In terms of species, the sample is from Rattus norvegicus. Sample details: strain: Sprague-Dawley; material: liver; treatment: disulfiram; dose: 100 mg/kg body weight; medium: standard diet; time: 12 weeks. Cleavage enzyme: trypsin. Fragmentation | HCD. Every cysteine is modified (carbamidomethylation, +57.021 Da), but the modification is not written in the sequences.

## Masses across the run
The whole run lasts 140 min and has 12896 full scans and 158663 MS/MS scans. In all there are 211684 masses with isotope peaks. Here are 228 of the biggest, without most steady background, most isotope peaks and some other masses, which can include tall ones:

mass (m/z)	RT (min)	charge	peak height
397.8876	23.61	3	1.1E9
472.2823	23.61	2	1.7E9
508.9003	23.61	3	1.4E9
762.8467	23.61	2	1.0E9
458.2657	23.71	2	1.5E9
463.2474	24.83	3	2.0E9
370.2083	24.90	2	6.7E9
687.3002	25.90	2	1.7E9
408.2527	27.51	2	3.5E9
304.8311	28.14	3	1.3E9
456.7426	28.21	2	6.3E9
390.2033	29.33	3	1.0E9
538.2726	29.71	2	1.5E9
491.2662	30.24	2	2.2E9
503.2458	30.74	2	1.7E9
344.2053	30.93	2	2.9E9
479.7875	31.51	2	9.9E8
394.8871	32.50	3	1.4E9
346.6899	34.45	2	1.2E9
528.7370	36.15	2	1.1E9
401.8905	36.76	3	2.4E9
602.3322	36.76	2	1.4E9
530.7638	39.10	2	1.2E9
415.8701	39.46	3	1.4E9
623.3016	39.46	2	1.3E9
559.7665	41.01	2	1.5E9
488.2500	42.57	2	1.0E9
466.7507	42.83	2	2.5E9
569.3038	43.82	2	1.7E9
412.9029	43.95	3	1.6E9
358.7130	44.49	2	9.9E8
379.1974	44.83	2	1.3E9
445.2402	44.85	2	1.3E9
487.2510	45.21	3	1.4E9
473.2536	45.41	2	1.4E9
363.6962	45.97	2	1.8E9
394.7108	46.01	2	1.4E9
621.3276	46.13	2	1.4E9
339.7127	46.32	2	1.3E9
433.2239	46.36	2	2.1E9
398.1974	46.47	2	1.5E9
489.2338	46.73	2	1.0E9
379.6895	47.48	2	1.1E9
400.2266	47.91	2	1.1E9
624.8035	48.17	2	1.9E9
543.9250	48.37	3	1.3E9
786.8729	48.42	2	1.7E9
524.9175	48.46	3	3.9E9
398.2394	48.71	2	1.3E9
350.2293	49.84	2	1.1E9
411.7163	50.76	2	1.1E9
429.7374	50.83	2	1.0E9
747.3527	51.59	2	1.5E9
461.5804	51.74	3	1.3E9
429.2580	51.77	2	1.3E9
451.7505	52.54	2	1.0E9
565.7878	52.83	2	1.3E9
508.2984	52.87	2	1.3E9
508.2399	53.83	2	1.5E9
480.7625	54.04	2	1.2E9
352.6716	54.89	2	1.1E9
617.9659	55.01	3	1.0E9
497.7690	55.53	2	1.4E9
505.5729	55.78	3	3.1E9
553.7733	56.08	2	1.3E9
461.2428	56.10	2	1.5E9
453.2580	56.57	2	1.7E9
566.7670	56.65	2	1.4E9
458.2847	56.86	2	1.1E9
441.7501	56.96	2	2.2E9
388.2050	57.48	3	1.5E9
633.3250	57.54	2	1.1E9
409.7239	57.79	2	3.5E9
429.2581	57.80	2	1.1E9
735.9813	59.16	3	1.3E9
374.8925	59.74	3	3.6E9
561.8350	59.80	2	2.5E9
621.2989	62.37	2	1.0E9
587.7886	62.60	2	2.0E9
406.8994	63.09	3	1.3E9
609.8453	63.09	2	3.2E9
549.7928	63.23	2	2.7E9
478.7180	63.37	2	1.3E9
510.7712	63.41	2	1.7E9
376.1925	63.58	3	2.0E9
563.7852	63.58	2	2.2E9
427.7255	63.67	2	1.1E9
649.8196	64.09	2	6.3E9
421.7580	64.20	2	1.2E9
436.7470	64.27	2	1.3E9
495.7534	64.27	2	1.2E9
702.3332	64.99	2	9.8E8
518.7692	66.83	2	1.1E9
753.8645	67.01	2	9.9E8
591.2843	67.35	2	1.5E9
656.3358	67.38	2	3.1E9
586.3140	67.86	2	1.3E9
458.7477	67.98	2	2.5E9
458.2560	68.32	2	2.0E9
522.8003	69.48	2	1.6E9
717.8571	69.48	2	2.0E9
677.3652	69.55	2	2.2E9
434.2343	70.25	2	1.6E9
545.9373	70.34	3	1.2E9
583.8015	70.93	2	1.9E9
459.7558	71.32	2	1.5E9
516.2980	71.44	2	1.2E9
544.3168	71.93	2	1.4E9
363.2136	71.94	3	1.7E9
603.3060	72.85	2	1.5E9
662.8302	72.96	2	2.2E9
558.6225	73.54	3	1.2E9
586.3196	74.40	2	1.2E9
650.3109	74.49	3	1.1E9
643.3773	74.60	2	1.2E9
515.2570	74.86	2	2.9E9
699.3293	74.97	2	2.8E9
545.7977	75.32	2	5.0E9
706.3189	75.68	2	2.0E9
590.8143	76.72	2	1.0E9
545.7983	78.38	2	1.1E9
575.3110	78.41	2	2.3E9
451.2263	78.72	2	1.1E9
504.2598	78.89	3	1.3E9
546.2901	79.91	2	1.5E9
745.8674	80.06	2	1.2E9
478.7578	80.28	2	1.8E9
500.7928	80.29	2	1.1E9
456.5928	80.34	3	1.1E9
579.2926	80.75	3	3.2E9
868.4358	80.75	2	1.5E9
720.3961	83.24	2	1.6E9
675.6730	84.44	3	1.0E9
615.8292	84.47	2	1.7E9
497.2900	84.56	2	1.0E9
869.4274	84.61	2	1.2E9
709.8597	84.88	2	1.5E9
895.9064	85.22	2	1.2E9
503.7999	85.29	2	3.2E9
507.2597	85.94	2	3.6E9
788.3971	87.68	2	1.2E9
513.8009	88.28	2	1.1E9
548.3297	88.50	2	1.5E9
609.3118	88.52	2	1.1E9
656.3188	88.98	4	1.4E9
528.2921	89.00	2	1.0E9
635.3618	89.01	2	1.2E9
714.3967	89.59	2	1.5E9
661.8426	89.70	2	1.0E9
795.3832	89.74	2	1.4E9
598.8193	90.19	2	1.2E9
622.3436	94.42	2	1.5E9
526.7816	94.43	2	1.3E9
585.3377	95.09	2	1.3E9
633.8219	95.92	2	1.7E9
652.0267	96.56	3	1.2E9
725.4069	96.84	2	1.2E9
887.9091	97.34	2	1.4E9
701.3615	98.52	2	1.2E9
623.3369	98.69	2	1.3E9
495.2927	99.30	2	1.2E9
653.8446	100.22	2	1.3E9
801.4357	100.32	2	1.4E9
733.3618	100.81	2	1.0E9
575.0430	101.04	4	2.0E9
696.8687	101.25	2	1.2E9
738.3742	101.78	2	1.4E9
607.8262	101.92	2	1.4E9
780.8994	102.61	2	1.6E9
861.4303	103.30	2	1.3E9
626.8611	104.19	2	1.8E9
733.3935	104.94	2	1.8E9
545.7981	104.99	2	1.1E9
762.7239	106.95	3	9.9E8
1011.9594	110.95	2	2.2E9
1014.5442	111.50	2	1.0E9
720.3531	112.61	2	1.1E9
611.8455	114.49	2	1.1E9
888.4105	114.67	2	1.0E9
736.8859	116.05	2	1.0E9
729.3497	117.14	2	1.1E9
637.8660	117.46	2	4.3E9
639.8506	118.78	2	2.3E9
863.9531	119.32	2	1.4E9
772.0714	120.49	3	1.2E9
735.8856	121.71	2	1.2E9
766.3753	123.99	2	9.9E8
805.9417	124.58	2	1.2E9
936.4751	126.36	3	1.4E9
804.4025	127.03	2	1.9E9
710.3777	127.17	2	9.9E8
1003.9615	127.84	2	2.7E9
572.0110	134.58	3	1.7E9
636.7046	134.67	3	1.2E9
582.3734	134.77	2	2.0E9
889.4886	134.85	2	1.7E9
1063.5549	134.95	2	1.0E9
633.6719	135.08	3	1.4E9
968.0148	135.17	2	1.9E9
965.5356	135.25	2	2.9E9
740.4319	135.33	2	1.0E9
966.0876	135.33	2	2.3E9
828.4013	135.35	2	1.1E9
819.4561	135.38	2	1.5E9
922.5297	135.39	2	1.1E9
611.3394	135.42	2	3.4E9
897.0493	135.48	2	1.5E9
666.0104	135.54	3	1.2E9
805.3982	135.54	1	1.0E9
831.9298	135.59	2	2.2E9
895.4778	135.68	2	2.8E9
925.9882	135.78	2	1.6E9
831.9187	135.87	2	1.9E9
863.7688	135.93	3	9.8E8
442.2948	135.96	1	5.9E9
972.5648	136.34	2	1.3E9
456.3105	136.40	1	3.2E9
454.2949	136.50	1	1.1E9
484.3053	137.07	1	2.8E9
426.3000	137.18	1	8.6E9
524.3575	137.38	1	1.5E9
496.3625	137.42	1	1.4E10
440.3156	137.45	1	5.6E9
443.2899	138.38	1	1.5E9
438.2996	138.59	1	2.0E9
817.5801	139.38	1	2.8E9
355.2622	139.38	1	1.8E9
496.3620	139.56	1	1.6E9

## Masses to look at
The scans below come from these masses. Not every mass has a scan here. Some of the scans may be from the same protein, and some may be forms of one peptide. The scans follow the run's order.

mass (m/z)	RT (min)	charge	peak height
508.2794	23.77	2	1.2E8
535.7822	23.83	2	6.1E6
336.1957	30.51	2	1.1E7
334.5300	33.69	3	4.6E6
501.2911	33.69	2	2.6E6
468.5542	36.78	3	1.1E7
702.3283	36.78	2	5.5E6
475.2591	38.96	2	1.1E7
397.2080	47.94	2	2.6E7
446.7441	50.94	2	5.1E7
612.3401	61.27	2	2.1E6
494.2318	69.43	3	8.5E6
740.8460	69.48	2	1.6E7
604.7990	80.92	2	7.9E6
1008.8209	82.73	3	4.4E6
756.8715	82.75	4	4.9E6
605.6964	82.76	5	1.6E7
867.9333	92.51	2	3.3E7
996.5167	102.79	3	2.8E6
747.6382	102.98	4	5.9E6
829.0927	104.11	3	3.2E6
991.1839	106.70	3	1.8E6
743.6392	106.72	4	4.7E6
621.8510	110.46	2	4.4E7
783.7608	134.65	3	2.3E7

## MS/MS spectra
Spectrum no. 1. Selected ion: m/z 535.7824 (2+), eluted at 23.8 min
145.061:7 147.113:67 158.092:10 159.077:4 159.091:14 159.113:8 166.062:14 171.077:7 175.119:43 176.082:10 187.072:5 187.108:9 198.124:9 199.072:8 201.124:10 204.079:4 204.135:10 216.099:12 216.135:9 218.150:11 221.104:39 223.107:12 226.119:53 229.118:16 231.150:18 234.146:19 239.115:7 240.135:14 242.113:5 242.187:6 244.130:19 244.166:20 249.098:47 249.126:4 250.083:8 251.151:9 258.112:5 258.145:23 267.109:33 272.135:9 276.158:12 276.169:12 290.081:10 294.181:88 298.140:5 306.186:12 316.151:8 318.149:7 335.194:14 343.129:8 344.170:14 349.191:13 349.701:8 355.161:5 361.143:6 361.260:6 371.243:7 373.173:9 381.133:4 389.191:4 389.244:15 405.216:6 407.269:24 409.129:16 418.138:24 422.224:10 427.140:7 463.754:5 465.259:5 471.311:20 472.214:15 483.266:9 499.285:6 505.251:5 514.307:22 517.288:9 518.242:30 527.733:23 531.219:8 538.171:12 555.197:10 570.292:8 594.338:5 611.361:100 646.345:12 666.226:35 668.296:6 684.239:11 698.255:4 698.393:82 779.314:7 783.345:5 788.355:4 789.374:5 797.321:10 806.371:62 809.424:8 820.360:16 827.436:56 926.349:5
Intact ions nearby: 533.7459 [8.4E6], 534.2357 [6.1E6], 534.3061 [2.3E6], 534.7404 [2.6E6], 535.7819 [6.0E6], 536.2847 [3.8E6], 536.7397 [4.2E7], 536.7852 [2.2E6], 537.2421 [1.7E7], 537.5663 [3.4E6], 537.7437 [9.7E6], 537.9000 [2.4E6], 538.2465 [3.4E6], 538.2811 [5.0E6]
Marked peaks: 145.061 b2, 147.113 y1, 216.135 a3, 226.119 b3-H2O, 244.130 b3, 298.140 int. SVE-H2O, 306.186 y5++, 316.151 int. SVE, 349.701 y6++, 355.161 b4-H2O, 373.173 b4, 405.216 y7-H2O++, 463.754 y8++, 465.259 int. PPNR, 514.307 y4, 594.338 y5-NH3, 611.361 y5, 698.393 y6, 809.424 y7-H2O, 827.436 y7
Best hit: GSVESPPNRK - 0.99
Another precursor seems to contribute: EHCEQLEK/2 at m/z 536.74, with 267.109 b2, 427.140 b3, 646.345 y5, 684.239 b5, 797.321 b6, 806.371 y6

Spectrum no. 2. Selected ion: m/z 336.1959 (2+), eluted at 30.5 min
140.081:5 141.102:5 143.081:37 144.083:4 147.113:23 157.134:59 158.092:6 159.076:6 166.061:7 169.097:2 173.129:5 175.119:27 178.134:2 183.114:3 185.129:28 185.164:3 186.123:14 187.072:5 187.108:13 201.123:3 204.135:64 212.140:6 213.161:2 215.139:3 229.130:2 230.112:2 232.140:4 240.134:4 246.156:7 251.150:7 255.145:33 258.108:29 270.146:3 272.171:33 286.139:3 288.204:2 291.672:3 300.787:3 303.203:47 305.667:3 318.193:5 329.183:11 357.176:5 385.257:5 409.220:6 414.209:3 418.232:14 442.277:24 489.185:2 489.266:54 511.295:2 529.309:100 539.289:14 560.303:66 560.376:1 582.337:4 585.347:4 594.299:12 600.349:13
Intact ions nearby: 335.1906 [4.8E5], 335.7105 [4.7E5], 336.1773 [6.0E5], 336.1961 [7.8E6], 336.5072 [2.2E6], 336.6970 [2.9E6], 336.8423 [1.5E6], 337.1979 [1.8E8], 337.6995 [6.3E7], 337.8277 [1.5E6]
Marked peaks: 143.081 b2, 144.083 b2 isotope, 158.092 y1-NH3, 175.119 y1, 230.112 b3, 255.145 y2-NH3, 272.171 y2, 291.672 y6-H2O++, 329.183 int. ASGL, 385.257 y3, 442.277 y4, 511.295 y5-H2O, 529.309 y5, 582.337 y6-H2O, 600.349 y6
Best hit: AASGLPR - 0.99

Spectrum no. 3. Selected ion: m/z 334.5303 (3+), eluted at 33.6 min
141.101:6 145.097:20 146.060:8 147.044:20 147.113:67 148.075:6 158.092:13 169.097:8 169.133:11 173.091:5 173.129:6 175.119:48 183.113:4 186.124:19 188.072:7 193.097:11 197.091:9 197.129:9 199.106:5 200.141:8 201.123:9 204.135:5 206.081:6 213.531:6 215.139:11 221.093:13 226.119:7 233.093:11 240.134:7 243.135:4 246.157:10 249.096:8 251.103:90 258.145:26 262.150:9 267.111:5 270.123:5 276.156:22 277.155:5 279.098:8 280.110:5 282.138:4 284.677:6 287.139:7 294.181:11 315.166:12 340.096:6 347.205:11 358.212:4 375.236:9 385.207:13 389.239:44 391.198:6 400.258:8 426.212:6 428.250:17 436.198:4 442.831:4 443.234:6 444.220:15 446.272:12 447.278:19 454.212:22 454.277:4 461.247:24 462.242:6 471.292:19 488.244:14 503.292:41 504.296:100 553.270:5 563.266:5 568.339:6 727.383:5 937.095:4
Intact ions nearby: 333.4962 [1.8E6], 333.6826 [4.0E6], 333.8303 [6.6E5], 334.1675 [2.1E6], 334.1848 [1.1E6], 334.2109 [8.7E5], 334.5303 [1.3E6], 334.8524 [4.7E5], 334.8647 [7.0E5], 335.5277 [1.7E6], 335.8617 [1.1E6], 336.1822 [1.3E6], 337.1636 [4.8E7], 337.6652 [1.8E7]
Marked peaks: 158.092 y1-NH3, 175.119 y1, 183.113 b2-NH3, 200.141 b2, 246.157 y2, 315.166 b3, 347.205 y3, 400.258 a4, 428.250 b4, 443.234 y4-H2O, 444.220 y4-NH3, 461.247 y4
Best hit: AKDIINTAR - 0.98

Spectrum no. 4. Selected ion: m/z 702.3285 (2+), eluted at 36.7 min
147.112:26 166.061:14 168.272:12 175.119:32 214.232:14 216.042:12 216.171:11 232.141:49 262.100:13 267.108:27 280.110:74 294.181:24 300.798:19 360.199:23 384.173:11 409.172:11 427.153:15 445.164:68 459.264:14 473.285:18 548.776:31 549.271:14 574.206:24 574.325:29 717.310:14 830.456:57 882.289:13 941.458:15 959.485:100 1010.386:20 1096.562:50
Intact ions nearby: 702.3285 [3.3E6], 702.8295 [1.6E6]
Marked peaks: 175.119 y1, 232.141 y2, 267.108 int. HE, 280.110 a2, 360.199 y3, 427.153 b3-H2O, 445.164 b3, 473.285 y4, 548.776 y9++, 574.206 b4, 574.325 y5, 830.456 y7, 959.485 y8, 1096.562 y9
Best hit: CFHEQQTLQGR - 0.99

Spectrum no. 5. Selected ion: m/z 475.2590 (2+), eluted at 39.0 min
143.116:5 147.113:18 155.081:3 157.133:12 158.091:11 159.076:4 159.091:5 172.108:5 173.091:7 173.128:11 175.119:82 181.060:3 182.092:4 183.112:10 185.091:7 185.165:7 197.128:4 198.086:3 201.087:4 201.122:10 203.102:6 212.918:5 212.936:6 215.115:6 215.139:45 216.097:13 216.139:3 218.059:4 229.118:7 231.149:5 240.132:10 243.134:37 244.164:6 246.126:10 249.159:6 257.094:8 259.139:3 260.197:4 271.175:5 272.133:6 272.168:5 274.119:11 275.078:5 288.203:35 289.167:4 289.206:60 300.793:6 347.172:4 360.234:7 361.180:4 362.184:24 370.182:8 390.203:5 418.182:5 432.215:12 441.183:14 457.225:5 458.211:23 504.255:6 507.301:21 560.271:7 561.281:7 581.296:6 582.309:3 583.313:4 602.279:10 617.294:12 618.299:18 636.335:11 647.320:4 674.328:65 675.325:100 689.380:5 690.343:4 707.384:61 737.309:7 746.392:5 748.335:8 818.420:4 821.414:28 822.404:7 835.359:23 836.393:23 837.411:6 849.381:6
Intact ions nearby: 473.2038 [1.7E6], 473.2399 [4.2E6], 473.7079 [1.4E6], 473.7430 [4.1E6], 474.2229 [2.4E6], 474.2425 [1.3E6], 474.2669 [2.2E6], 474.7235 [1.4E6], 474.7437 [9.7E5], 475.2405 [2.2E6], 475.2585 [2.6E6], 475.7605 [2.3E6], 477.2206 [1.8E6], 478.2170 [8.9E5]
Marked peaks: 158.091 y1-NH3, 175.119 y1, 215.139 a2, 216.139 a2 isotope, 243.134 b2, 360.234 y3, 507.301 y4, 636.335 y5, 689.380 y6-H2O, 707.384 y6, 818.420 y7-H2O
Best hit: LEAEFGKR - 0.70; or another sequence or form - 0.30

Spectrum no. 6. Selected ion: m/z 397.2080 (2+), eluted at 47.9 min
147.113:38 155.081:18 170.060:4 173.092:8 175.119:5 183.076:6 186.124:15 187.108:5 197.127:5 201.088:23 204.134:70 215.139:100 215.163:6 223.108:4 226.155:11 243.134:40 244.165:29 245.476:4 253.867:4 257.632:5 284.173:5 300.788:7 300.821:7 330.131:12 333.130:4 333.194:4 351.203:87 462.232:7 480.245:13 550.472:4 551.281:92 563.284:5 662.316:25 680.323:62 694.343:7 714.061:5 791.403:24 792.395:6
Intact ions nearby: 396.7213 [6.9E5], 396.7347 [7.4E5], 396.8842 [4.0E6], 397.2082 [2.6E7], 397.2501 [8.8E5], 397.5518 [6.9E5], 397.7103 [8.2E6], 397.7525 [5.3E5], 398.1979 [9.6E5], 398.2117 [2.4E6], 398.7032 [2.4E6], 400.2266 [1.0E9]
Marked peaks: 147.113 y1, 173.092 int. EA-CO, 183.076 int. EA-H2O, 186.124 y2-H2O, 187.108 y2-NH3, 201.088 int. EA, 204.134 y2, 215.139 a2, 243.134 b2, 330.131 int. EAE, 333.194 y3-H2O, 351.203 y3, 462.232 y4-H2O, 480.245 y4, 551.281 y5, 662.316 y6-H2O, 680.323 y6
Best hit: LEAEFGK - 0.99

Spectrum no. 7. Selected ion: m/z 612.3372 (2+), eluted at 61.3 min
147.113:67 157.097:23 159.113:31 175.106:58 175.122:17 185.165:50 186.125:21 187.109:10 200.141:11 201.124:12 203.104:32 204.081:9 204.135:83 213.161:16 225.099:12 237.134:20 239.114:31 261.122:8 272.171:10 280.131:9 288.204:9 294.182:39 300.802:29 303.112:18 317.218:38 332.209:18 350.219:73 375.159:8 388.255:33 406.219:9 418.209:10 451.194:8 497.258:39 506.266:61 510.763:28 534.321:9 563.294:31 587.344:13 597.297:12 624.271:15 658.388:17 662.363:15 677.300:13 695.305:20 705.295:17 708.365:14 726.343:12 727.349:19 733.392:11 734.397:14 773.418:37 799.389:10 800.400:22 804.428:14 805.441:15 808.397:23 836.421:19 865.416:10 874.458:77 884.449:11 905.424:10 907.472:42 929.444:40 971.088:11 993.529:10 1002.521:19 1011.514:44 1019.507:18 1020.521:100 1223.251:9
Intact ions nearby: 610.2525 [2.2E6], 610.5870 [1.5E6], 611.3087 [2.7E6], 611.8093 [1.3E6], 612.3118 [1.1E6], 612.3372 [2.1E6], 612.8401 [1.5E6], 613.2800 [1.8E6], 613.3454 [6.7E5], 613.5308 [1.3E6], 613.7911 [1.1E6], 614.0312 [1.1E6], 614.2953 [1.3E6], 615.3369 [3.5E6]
Marked peaks: 147.113 y1, 185.165 a2, 186.125 y2-H2O, 187.109 y2-NH3, 204.135 y2, 213.161 b2, 237.134 int. VH, 239.114 int. HT, 294.182 y6++, 317.218 y3, 332.209 b3-H2O, 350.219 b3, 388.255 y4, 497.258 y10-H2O++, 506.266 y10++, 587.344 y6, 658.388 y7, 708.365 b7, 773.418 y8, 836.421 b8, 874.458 y9, 907.472 b9, 993.529 y10-H2O, 1002.521 b10-H2O, 1011.514 y10
Best hit: LVHTDAAQALGK - 0.90

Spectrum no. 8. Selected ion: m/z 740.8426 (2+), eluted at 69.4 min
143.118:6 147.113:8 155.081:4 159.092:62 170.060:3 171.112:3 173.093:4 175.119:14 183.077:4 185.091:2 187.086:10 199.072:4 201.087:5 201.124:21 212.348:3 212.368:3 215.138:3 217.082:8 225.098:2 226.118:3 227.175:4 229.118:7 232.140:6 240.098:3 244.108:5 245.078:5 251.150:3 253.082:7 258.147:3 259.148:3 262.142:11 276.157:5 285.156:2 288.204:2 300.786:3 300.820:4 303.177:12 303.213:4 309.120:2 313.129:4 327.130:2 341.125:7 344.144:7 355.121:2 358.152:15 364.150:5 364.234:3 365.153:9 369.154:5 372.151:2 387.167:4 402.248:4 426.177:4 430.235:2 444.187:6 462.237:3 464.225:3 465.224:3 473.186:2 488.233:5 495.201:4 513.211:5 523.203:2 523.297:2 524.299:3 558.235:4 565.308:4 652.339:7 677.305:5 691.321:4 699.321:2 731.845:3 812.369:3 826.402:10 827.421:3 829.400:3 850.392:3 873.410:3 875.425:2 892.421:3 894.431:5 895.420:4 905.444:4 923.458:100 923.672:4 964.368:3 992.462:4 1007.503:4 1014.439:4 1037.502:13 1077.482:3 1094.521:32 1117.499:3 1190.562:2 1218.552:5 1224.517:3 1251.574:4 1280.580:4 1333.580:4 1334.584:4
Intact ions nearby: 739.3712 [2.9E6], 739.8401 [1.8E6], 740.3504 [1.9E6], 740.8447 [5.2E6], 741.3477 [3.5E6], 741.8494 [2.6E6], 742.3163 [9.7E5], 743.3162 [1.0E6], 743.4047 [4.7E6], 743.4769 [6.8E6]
Marked peaks: 143.118 int. VA-CO, 159.092 imm(W), 171.112 int. VA, 173.093 a2, 175.119 y1, 183.077 b2-H2O, 185.091 int. PS, 201.087 b2, 232.140 y2, 244.108 int. WG, 303.177 y3, 358.152 int. WGN, 369.154 b3-H2O, 387.167 b3, 402.248 y4, 426.177 b4-H2O, 444.187 b4, 462.237 y9++, 558.235 b5, 565.308 y5, 652.339 y6, 731.845 p-H2O++, 826.402 y8, 905.444 y9-H2O, 923.458 y9, 1037.502 y10, 1094.521 y11
Best hit: EAWGNPSSSYVAGR - 0.99

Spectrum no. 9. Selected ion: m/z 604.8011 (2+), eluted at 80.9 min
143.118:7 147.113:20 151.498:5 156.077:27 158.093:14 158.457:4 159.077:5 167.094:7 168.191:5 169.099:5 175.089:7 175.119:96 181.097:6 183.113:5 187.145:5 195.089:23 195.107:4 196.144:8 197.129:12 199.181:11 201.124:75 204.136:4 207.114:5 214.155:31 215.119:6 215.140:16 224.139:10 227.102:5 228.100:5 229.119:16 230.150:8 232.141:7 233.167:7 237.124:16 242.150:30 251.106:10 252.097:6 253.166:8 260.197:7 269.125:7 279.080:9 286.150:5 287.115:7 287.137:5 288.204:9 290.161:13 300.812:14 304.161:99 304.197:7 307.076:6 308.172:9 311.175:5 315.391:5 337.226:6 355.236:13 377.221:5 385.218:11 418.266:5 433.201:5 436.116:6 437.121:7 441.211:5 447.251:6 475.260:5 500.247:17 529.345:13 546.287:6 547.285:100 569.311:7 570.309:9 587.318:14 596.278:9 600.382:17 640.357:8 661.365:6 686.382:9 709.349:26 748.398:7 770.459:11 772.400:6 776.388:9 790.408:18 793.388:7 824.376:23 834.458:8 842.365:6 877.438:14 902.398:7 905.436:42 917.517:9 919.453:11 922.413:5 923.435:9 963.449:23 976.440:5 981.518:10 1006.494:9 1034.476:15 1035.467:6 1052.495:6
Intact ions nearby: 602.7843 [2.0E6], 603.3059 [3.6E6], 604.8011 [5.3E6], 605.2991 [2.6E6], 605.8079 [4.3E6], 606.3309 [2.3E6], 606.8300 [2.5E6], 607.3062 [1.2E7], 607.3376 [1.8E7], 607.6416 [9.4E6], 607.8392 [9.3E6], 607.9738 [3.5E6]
Marked peaks: 158.093 y1-NH3, 175.119 y1, 201.124 a2, 229.119 b2, 286.150 y2-H2O, 287.137 y2-NH3, 304.161 y2, 385.218 b3, 433.201 y3, 500.247 b4, 546.287 y4, 547.285 y8++, 596.278 p-NH3++, 709.349 y5, 748.398 a6, 776.388 b6, 824.376 y6, 877.438 a7, 905.436 b7, 963.449 y7-NH3, 1034.476 b8
Best hit: DIRDYLEER - 0.99

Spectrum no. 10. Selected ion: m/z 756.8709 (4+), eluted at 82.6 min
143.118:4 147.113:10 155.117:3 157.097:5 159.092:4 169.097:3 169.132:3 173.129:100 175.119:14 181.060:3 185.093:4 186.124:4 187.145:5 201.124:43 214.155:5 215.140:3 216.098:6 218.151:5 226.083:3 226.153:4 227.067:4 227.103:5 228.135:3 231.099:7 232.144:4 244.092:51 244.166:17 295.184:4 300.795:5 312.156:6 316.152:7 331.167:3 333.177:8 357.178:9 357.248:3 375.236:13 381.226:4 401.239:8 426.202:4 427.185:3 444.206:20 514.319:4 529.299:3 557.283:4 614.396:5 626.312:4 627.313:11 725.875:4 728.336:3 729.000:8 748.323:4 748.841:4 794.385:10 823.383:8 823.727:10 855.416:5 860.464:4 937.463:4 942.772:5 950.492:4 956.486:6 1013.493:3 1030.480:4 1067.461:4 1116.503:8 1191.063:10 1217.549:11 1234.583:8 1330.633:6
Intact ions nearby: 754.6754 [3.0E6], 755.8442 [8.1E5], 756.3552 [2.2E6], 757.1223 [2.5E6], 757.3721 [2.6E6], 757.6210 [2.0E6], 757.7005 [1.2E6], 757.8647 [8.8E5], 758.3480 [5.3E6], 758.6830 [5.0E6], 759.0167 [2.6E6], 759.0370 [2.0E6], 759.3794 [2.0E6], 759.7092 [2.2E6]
Marked peaks: 173.129 a2, 175.119 y1, 201.124 b2, 216.098 int. DQ-CO, 227.103 int. PE, 244.092 int. DQ, 316.152 b3, 357.178 int. DQI, 375.236 y3, 426.202 b4-H2O, 427.185 b4-NH3, 444.206 b4, 529.299 a5, 557.283 b5, 626.312 b6-H2O, 627.313 y5, 794.385 y20+++, 823.383 y21+++, 855.416 y7, 956.486 y8, 1013.493 y17++, 1116.503 y9, 1191.063 y20++, 1217.549 y10, 1234.583 y21++, 1330.633 y11
Best hit: TVDQISPEEGTRPHFITCTVEHDSIR - 0.99

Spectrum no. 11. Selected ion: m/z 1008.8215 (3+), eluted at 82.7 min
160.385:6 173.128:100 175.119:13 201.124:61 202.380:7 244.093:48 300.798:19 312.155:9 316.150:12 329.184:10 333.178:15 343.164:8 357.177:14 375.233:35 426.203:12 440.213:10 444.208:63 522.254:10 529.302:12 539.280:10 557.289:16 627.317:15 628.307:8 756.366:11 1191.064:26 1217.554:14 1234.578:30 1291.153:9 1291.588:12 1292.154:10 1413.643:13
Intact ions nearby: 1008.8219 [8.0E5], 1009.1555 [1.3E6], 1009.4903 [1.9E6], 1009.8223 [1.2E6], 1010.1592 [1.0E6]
The same neutral mass as scan 10, in a different charge state and at about the same time. Shared peaks include that scan's b4, b5, y1, y3, y5, y10, y20++ and y21++.
Marked peaks: 173.128 a2, 175.119 y1, 201.124 b2, 244.093 int. DQ, 316.150 b3, 329.184 int. QIS, 357.177 int. DQI, 375.233 y3, 426.203 b4-H2O, 444.208 b4, 539.280 b5-H2O, 557.289 b5, 627.317 y5, 756.366 y6, 1191.064 y20++, 1217.554 y10, 1234.578 y21++
Best hit: TVDQISPEEGTRPHFITCTVEHDSIR - 0.90

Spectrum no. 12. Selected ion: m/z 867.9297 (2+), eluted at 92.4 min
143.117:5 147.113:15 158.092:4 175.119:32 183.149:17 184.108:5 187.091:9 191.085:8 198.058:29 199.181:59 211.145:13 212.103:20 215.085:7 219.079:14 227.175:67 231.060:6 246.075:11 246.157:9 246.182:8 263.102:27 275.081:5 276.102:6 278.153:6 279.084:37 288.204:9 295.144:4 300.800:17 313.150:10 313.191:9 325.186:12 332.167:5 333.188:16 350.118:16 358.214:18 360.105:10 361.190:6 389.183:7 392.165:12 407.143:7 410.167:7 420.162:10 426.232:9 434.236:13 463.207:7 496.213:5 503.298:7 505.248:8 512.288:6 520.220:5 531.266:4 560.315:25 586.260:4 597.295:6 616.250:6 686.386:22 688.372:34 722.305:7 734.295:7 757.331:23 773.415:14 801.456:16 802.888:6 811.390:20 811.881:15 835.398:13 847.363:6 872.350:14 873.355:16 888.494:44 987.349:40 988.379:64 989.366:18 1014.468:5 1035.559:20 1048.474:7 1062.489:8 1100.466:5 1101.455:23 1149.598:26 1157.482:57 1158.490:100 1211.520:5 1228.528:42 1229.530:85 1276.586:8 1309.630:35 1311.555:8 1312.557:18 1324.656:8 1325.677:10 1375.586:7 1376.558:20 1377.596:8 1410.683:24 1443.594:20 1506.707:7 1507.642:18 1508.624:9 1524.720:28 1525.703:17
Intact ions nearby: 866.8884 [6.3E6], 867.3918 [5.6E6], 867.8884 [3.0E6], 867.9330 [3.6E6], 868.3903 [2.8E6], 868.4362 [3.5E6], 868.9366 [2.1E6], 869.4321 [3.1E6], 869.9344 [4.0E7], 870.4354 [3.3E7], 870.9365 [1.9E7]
Marked peaks: 158.092 y1-NH3, 175.119 y1, 183.149 a2, 211.145 b2, 288.204 y2, 313.150 int. PNT, 325.186 b3, 426.232 b4, 503.298 y4, 560.315 y5, 586.260 b5, 688.372 y6, 734.295 int. PNTCNF, 801.456 y7, 811.390 y14++, 888.494 y8, 1035.559 y9, 1149.598 y10, 1309.630 y11, 1410.683 y12, 1506.707 y13-H2O, 1524.720 y13
Best hit: LPNTCNFSIQGSQLR - 0.99

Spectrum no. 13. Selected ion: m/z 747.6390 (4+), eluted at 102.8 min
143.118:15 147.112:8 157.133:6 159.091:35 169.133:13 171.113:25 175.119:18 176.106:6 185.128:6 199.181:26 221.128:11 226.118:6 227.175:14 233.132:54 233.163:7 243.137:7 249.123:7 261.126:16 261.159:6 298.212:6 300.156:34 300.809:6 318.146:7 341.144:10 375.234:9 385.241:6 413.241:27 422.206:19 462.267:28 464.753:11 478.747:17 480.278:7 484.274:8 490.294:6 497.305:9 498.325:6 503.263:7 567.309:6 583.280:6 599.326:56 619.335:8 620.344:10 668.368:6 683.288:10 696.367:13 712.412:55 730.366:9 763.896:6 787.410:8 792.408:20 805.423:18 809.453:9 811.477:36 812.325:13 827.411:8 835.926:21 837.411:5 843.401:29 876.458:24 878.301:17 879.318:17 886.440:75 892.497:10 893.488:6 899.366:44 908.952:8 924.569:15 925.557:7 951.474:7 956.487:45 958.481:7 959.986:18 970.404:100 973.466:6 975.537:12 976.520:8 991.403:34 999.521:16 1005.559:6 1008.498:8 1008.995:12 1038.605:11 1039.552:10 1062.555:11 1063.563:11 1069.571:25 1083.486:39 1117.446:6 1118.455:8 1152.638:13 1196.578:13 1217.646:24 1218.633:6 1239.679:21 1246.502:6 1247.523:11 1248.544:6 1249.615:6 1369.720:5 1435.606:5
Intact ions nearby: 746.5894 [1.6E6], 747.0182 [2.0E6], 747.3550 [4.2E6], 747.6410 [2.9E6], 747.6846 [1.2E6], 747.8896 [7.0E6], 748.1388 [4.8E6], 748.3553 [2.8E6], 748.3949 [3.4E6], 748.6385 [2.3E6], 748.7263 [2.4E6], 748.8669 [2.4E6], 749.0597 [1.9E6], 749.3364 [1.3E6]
Marked peaks: 175.119 y1, 199.181 int. II-CO, 221.128 int. FT-CO, 226.118 int. PQ, 227.175 int. II, 233.132 a2, 233.163 int. IF-CO, 249.123 int. FT, 261.126 b2, 261.159 int. IF, 318.146 b3, 341.144 int. PQD, 375.234 y3, 422.206 b8++, 462.267 y4, 478.747 b9++, 503.263 b5, 599.326 y5, 620.344 y11++, 712.412 y6, 763.896 y14++, 792.408 y15++, 811.477 y7, 827.411 y16-NH3++, 835.926 y16++, 843.401 b8, 886.440 y17++, 924.569 y8, 951.474 y18-NH3++, 956.487 b9, 959.986 y18++, 1038.605 y9, 1069.571 b10, 1152.638 y10, 1239.679 y11
Best hit: M(ox)IGGKPQDIIFTSGGTESNNLVIHSTVR - 0.99
Another precursor seems to contribute: GLELIASENFCSR/2 at m/z 748.36, with 171.113 b2, 300.156 b3, 413.241 b4, 683.288 y5, 899.366 y7, 970.404 y8, 1083.486 y9, 1196.578 y10

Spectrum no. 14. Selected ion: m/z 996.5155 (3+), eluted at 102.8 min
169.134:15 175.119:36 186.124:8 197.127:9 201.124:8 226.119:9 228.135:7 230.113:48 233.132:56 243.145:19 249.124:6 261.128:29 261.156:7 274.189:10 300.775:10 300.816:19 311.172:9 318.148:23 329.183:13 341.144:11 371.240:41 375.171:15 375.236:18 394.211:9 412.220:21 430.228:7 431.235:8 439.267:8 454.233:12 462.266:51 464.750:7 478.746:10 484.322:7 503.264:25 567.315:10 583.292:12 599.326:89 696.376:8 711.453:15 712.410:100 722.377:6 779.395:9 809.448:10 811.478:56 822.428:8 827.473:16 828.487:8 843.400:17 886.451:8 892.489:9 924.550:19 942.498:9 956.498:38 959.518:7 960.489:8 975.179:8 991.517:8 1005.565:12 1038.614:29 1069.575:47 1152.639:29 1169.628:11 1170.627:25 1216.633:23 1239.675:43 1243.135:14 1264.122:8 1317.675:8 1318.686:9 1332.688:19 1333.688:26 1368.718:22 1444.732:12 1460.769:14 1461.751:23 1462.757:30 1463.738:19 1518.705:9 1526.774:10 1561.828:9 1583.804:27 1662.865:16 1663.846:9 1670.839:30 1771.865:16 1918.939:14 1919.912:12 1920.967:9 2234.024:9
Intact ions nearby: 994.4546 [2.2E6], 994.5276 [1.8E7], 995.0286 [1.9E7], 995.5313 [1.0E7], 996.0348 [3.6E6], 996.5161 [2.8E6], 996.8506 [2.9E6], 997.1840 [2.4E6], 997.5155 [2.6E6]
Same neutral mass as scan 13, in a different charge state and at about the same time. The peaks in common include that scan's y5, y6, y7, y8, y9, y10, y11 and y17++.
Marked peaks: 175.119 y1, 186.124 int. GK, 197.127 b2-CH4SO, 201.124 int. TV, 226.119 int. PQ, 228.135 int. NL, 233.132 a2, 243.145 int. GGK, 249.124 int. FT, 261.128 b2, 274.189 y2, 311.172 b4-CH4SO, 318.148 b3, 341.144 int. PQD, 375.171 b4, 375.236 y3, 439.267 b5-CH4SO, 462.266 y4, 478.746 b9++, 503.264 b5, 567.315 int. PQDII, 583.292 b6-NH3, 599.326 y5, 712.410 y6, 722.377 b14-H2O++, 811.478 y7, 843.400 b8, 886.451 y17++, 892.489 b9-CH4SO, 924.550 y8, 956.498 b9, 975.179 p-CH4SO+++, 1005.565 b10-CH4SO, 1038.614 y9, 1069.575 b10, 1152.639 y10, 1216.633 b11, 1239.675 y11, 1243.135 y23++, 1317.675 b12, 1318.686 b12 isotope, 1368.718 y12, 1444.732 b14-NH3, 1461.751 b14, 1462.757 b14 isotope, 1526.774 y14, 1583.804 y15, 1670.839 y16, 1771.865 y17, 1918.939 y18
Best hit: M(ox)IGGKPQDIIFTSGGTESNNLVIHSTVR - 0.99

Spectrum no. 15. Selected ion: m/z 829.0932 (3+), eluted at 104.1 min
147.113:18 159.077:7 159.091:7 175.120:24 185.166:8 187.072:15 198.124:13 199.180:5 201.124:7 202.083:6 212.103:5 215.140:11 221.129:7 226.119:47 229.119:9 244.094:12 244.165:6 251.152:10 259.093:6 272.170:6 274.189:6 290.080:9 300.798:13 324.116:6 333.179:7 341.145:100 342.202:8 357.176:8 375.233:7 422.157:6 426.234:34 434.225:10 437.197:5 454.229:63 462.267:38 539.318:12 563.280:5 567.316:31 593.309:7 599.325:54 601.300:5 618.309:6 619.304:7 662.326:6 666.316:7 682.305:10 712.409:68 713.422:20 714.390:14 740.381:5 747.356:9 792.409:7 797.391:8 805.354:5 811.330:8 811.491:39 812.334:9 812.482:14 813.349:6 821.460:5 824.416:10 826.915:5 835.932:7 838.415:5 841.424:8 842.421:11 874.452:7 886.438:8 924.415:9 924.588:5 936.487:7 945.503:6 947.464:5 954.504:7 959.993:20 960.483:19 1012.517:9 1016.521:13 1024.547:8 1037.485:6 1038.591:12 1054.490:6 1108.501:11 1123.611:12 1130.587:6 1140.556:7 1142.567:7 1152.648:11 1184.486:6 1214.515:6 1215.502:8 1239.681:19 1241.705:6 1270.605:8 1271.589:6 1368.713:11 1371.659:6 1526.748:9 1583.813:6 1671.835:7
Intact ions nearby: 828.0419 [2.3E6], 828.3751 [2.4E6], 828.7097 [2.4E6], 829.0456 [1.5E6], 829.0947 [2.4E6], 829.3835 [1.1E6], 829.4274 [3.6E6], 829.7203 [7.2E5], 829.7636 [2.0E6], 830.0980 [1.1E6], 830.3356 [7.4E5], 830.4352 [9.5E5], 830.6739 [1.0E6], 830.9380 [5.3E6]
Relative to scan 14, the neutral mass is about 502.27 Da lighter. Recurring here: scan 14's y6, y7, y9, y10, y11, y12, y15 and y17++. Moved by the same mass: scan 14's b9 to 454.229 (b4 here), b10 to 567.316 (b5 here).
Marked peaks: 159.077 int. GT, 175.120 y1, 198.124 a2, 201.124 int. TV, 202.083 int. SN, 226.119 b2, 229.119 int. DI, 244.094 int. QD, 251.152 int. IH, 274.189 y2, 324.116 b3-NH3, 341.145 b3, 342.202 int. DII, 357.176 int. QDI, 375.233 y3, 426.234 a4, 437.197 b4-NH3, 454.229 b4, 462.267 y4, 539.318 a5, 567.316 b5, 599.325 y5, 712.409 y6, 714.390 b6, 792.409 y15++, 811.491 y7, 826.915 y16-H2O++, 835.932 y16++, 886.438 y17++, 959.993 y18++, 1012.517 b19++, 1016.521 b10, 1038.591 y9, 1130.587 y21++, 1152.648 y10, 1239.681 y11, 1368.713 y12, 1583.813 y15
Best hit: PQDIIFTSGGTESNNLVIHSTVR - 0.99

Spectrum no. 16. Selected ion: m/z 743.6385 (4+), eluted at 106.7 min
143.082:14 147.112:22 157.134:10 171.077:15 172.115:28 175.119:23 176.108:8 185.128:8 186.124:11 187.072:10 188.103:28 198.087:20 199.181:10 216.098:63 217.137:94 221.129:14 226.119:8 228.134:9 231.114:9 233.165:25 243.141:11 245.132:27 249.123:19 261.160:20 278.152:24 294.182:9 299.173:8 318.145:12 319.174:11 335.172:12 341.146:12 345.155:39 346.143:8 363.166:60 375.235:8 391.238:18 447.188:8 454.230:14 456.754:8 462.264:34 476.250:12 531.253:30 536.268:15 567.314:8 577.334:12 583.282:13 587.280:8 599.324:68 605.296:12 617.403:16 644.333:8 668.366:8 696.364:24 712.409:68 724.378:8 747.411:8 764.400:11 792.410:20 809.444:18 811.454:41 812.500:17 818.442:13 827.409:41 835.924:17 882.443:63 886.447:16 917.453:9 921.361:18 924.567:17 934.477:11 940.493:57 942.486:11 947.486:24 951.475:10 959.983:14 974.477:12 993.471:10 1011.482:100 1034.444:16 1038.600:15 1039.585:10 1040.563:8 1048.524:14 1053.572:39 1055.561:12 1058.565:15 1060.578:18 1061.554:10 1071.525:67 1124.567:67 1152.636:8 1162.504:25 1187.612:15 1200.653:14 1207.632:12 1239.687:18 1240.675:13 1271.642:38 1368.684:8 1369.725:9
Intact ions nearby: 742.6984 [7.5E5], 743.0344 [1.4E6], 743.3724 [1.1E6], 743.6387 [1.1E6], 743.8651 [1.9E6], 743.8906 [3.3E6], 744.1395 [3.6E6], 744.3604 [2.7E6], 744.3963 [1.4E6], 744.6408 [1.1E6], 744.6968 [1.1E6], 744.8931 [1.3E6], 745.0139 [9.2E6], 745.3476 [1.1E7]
Relative to scan 14, the neutral mass is about 16.00 Da lighter. Recurring here: scan 14's y4, y5, y6, y8, y9, y10, y11 and y17++. Moved by the same mass: that scan's b2 to 245.132, b8 to 827.409, b9 to 940.493, b10 to 1053.572, b11 to 1200.653.
Marked peaks: 175.119 y1, 198.087 int. GGT-H2O, 216.098 int. GGT, 217.137 a2, 228.134 int. IGG, 245.132 b2, 341.146 int. PQD, 375.235 y3, 454.230 int. PQDI, 462.264 y4, 567.314 int. PQDII, 599.324 y5, 712.409 y6, 792.410 y15++, 827.409 b8, 835.924 y16++, 886.447 y17++, 924.567 y8, 940.493 b9, 947.486 y27+++, 951.475 y18-NH3++, 959.983 y18++, 1038.600 y9, 1053.572 b10, 1152.636 y10, 1200.653 b11, 1239.687 y11
Best hit: MIGGKPQDIIFTSGGTESNNLVIHSTVR - 0.99

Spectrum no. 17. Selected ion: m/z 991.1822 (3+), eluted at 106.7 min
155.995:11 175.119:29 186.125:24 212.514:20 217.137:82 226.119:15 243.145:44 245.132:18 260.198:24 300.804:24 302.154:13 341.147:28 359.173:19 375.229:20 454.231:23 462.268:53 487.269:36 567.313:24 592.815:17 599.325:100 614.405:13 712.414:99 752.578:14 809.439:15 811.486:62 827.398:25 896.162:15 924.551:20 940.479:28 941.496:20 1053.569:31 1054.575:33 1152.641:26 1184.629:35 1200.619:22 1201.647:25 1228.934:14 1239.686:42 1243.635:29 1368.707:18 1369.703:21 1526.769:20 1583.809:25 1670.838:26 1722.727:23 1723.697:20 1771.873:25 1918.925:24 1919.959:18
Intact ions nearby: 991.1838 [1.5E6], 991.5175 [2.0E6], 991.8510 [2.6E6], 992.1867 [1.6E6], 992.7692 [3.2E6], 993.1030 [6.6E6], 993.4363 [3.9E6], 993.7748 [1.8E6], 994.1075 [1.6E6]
Same neutral mass as scan 16, in a different charge state and at about the same time. The peaks in common include that scan's y1, y3, y4, y5, y6, y8, y10 and y11.
Marked peaks: 175.119 y1, 186.125 int. GK, 217.137 a2, 226.119 int. PQ, 243.145 int. GGK, 245.132 b2, 302.154 b3, 341.147 int. PQD, 359.173 b4, 375.229 y3, 454.231 int. PQDI, 462.268 y4, 487.269 b5, 567.313 int. PQDII, 599.325 y5, 712.414 y6, 811.486 y7, 827.398 b8, 924.551 y8, 940.479 b9, 1053.569 b10, 1054.575 b10 isotope, 1152.641 y10, 1239.686 y11, 1368.707 y12, 1369.703 y12 isotope, 1526.769 y14, 1583.809 y15, 1670.838 y16, 1771.873 y17, 1918.925 y18
Best hit: MIGGKPQDIIFTSGGTESNNLVIHSTVR - 0.99

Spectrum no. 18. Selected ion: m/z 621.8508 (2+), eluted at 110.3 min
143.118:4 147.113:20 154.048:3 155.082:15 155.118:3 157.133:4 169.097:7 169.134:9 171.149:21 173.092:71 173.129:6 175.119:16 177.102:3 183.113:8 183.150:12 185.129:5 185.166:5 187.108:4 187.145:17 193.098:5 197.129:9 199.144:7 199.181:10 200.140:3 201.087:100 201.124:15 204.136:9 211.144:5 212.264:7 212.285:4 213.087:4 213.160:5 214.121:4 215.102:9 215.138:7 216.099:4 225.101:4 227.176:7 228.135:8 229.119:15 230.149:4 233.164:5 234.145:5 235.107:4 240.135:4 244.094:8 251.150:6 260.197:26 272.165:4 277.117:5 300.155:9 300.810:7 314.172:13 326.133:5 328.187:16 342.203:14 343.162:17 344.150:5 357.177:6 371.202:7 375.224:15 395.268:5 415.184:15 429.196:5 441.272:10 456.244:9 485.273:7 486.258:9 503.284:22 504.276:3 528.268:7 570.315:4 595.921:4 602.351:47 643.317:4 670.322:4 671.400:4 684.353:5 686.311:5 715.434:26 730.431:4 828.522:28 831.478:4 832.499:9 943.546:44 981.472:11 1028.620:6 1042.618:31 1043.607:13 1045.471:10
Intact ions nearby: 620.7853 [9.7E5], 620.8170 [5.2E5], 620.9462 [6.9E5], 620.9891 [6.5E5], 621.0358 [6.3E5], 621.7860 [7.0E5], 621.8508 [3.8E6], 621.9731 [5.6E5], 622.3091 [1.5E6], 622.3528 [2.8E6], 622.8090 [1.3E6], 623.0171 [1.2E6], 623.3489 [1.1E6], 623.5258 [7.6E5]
Marked peaks: 147.113 y1, 173.092 a2, 185.166 int. IV-CO, 187.108 int. VD-CO, 199.181 int. LI-CO, 200.140 int. VQ-CO, 201.087 b2, 201.124 int. EV-CO, 213.160 int. IV, 215.102 int. VD, 216.099 int. QD-CO, 227.176 int. LI, 228.135 int. VQ, 229.119 int. EV, 244.094 int. QD, 260.197 y2, 300.155 b3, 328.187 int. VDL, 342.203 int. DLI, 343.162 int. VQD, 357.177 int. QDL, 375.224 y3, 415.184 b4, 441.272 int. VDLI, 456.244 int. IVQD, 485.273 y4-H2O, 486.258 y4-NH3, 503.284 y4, 528.268 b5, 602.351 y5, 715.434 y6, 828.522 y7, 943.546 y8, 1042.618 y9
Best hit: AEVDLIVQDLK - 0.99

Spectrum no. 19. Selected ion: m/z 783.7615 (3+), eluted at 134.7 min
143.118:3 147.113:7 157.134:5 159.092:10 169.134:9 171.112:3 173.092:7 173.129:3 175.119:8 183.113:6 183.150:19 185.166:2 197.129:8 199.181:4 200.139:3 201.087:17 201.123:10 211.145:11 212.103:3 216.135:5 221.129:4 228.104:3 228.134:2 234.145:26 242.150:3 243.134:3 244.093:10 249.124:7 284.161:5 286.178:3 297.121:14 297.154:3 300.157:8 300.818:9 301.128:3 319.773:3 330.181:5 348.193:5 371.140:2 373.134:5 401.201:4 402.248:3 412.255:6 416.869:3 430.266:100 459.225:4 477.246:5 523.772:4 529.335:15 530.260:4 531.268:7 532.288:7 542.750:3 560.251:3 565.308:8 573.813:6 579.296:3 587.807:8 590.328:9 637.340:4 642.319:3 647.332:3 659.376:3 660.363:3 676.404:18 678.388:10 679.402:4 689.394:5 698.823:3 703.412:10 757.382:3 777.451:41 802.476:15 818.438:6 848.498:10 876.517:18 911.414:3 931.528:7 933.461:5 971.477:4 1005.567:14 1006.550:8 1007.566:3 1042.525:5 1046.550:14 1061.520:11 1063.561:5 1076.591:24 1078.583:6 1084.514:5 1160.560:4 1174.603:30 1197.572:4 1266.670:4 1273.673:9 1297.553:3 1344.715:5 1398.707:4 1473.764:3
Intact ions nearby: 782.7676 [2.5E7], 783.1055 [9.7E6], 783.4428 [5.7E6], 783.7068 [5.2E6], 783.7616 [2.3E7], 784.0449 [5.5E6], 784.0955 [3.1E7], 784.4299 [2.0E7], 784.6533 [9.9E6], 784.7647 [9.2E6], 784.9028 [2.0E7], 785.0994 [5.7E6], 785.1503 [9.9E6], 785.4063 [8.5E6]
Marked peaks: 143.118 int. VA-CO, 147.113 y1, 169.134 int. VP-CO, 171.112 int. VA, 173.092 int. AE-CO, 173.129 int. VT-CO, 183.113 int. VT-H2O, 183.150 a2, 197.129 int. VP, 200.139 int. QV-CO, 201.087 int. AE, 201.123 int. VT, 211.145 b2, 216.135 y2-H2O, 221.129 int. TF-CO, 228.134 int. QV, 234.145 y2, 243.134 int. LE, 244.093 int. DQ, 249.124 int. TF, 284.161 int. PVS, 300.157 int. VAE, 330.181 int. VTF-H2O, 348.193 int. VTF, 373.134 int. EDQ, 401.201 int. AEVT, 412.255 y4-H2O, 430.266 y4, 477.246 int. PLEH, 523.772 b9++, 529.335 y5, 579.296 b10-NH3++, 587.807 b10++, 590.328 b5, 637.340 b11++, 659.376 y6-NH3, 676.404 y6, 689.394 int. PLEHLV, 703.412 b6, 777.451 y7, 802.476 b7, 876.517 y8, 931.528 b8, 1005.567 y9, 1046.550 b9, 1076.591 y10, 1174.603 b10, 1273.673 b11, 1344.715 b12, 1473.764 b13
Best hit: LPLEHLVEDQVAEVTFVPVSK - 0.99

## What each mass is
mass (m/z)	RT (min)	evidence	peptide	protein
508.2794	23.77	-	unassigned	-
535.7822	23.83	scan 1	GSVESPPNRK	Scly
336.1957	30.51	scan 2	AASGLPR	Scly
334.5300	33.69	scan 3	AKDIINTAR	Scly
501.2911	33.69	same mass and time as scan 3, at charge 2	AKDIINTAR	Scly
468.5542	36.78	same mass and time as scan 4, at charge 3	CFHEQQTLQGR	Scly
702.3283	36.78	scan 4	CFHEQQTLQGR	Scly
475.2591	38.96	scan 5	LEAEFGKR (uncertain)	Scly, if the peptide is right
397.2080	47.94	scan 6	LEAEFGK	Scly
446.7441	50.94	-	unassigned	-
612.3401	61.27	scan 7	LVHTDAAQALGK	Scly
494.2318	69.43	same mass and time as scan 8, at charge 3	EAWGNPSSSYVAGR	Scly
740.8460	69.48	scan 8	EAWGNPSSSYVAGR	Scly
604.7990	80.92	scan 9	DIRDYLEER	Scly
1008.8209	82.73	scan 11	TVDQISPEEGTRPHFITCTVEHDSIR	Scly
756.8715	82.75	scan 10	TVDQISPEEGTRPHFITCTVEHDSIR	Scly
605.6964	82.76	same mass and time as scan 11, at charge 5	TVDQISPEEGTRPHFITCTVEHDSIR	Scly
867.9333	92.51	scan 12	LPNTCNFSIQGSQLR	Scly
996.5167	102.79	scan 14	M(ox)IGGKPQDIIFTSGGTESNNLVIHSTVR	Scly
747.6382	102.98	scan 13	M(ox)IGGKPQDIIFTSGGTESNNLVIHSTVR	Scly
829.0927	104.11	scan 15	PQDIIFTSGGTESNNLVIHSTVR	Scly
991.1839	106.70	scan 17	MIGGKPQDIIFTSGGTESNNLVIHSTVR	Scly
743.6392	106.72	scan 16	MIGGKPQDIIFTSGGTESNNLVIHSTVR	Scly
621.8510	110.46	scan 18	AEVDLIVQDLK	Scly
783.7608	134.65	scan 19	LPLEHLVEDQVAEVTFVPVSK	Scly

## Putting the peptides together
- Scans 1, 2, 3, 4, 6, 7, 8, 9, 10, 11, 12, 13, 14, 15, 16, 17, 18 and 19: 14 peptides of Selenocysteine lyase (Scly, Q68FT9). These scans cover residues 10-19, 44-57, 59-67, 73-158, 209-215, 217-228, 313-328, 342-356 and 412-422 of its 432 residues. Scan 5 may belong here too.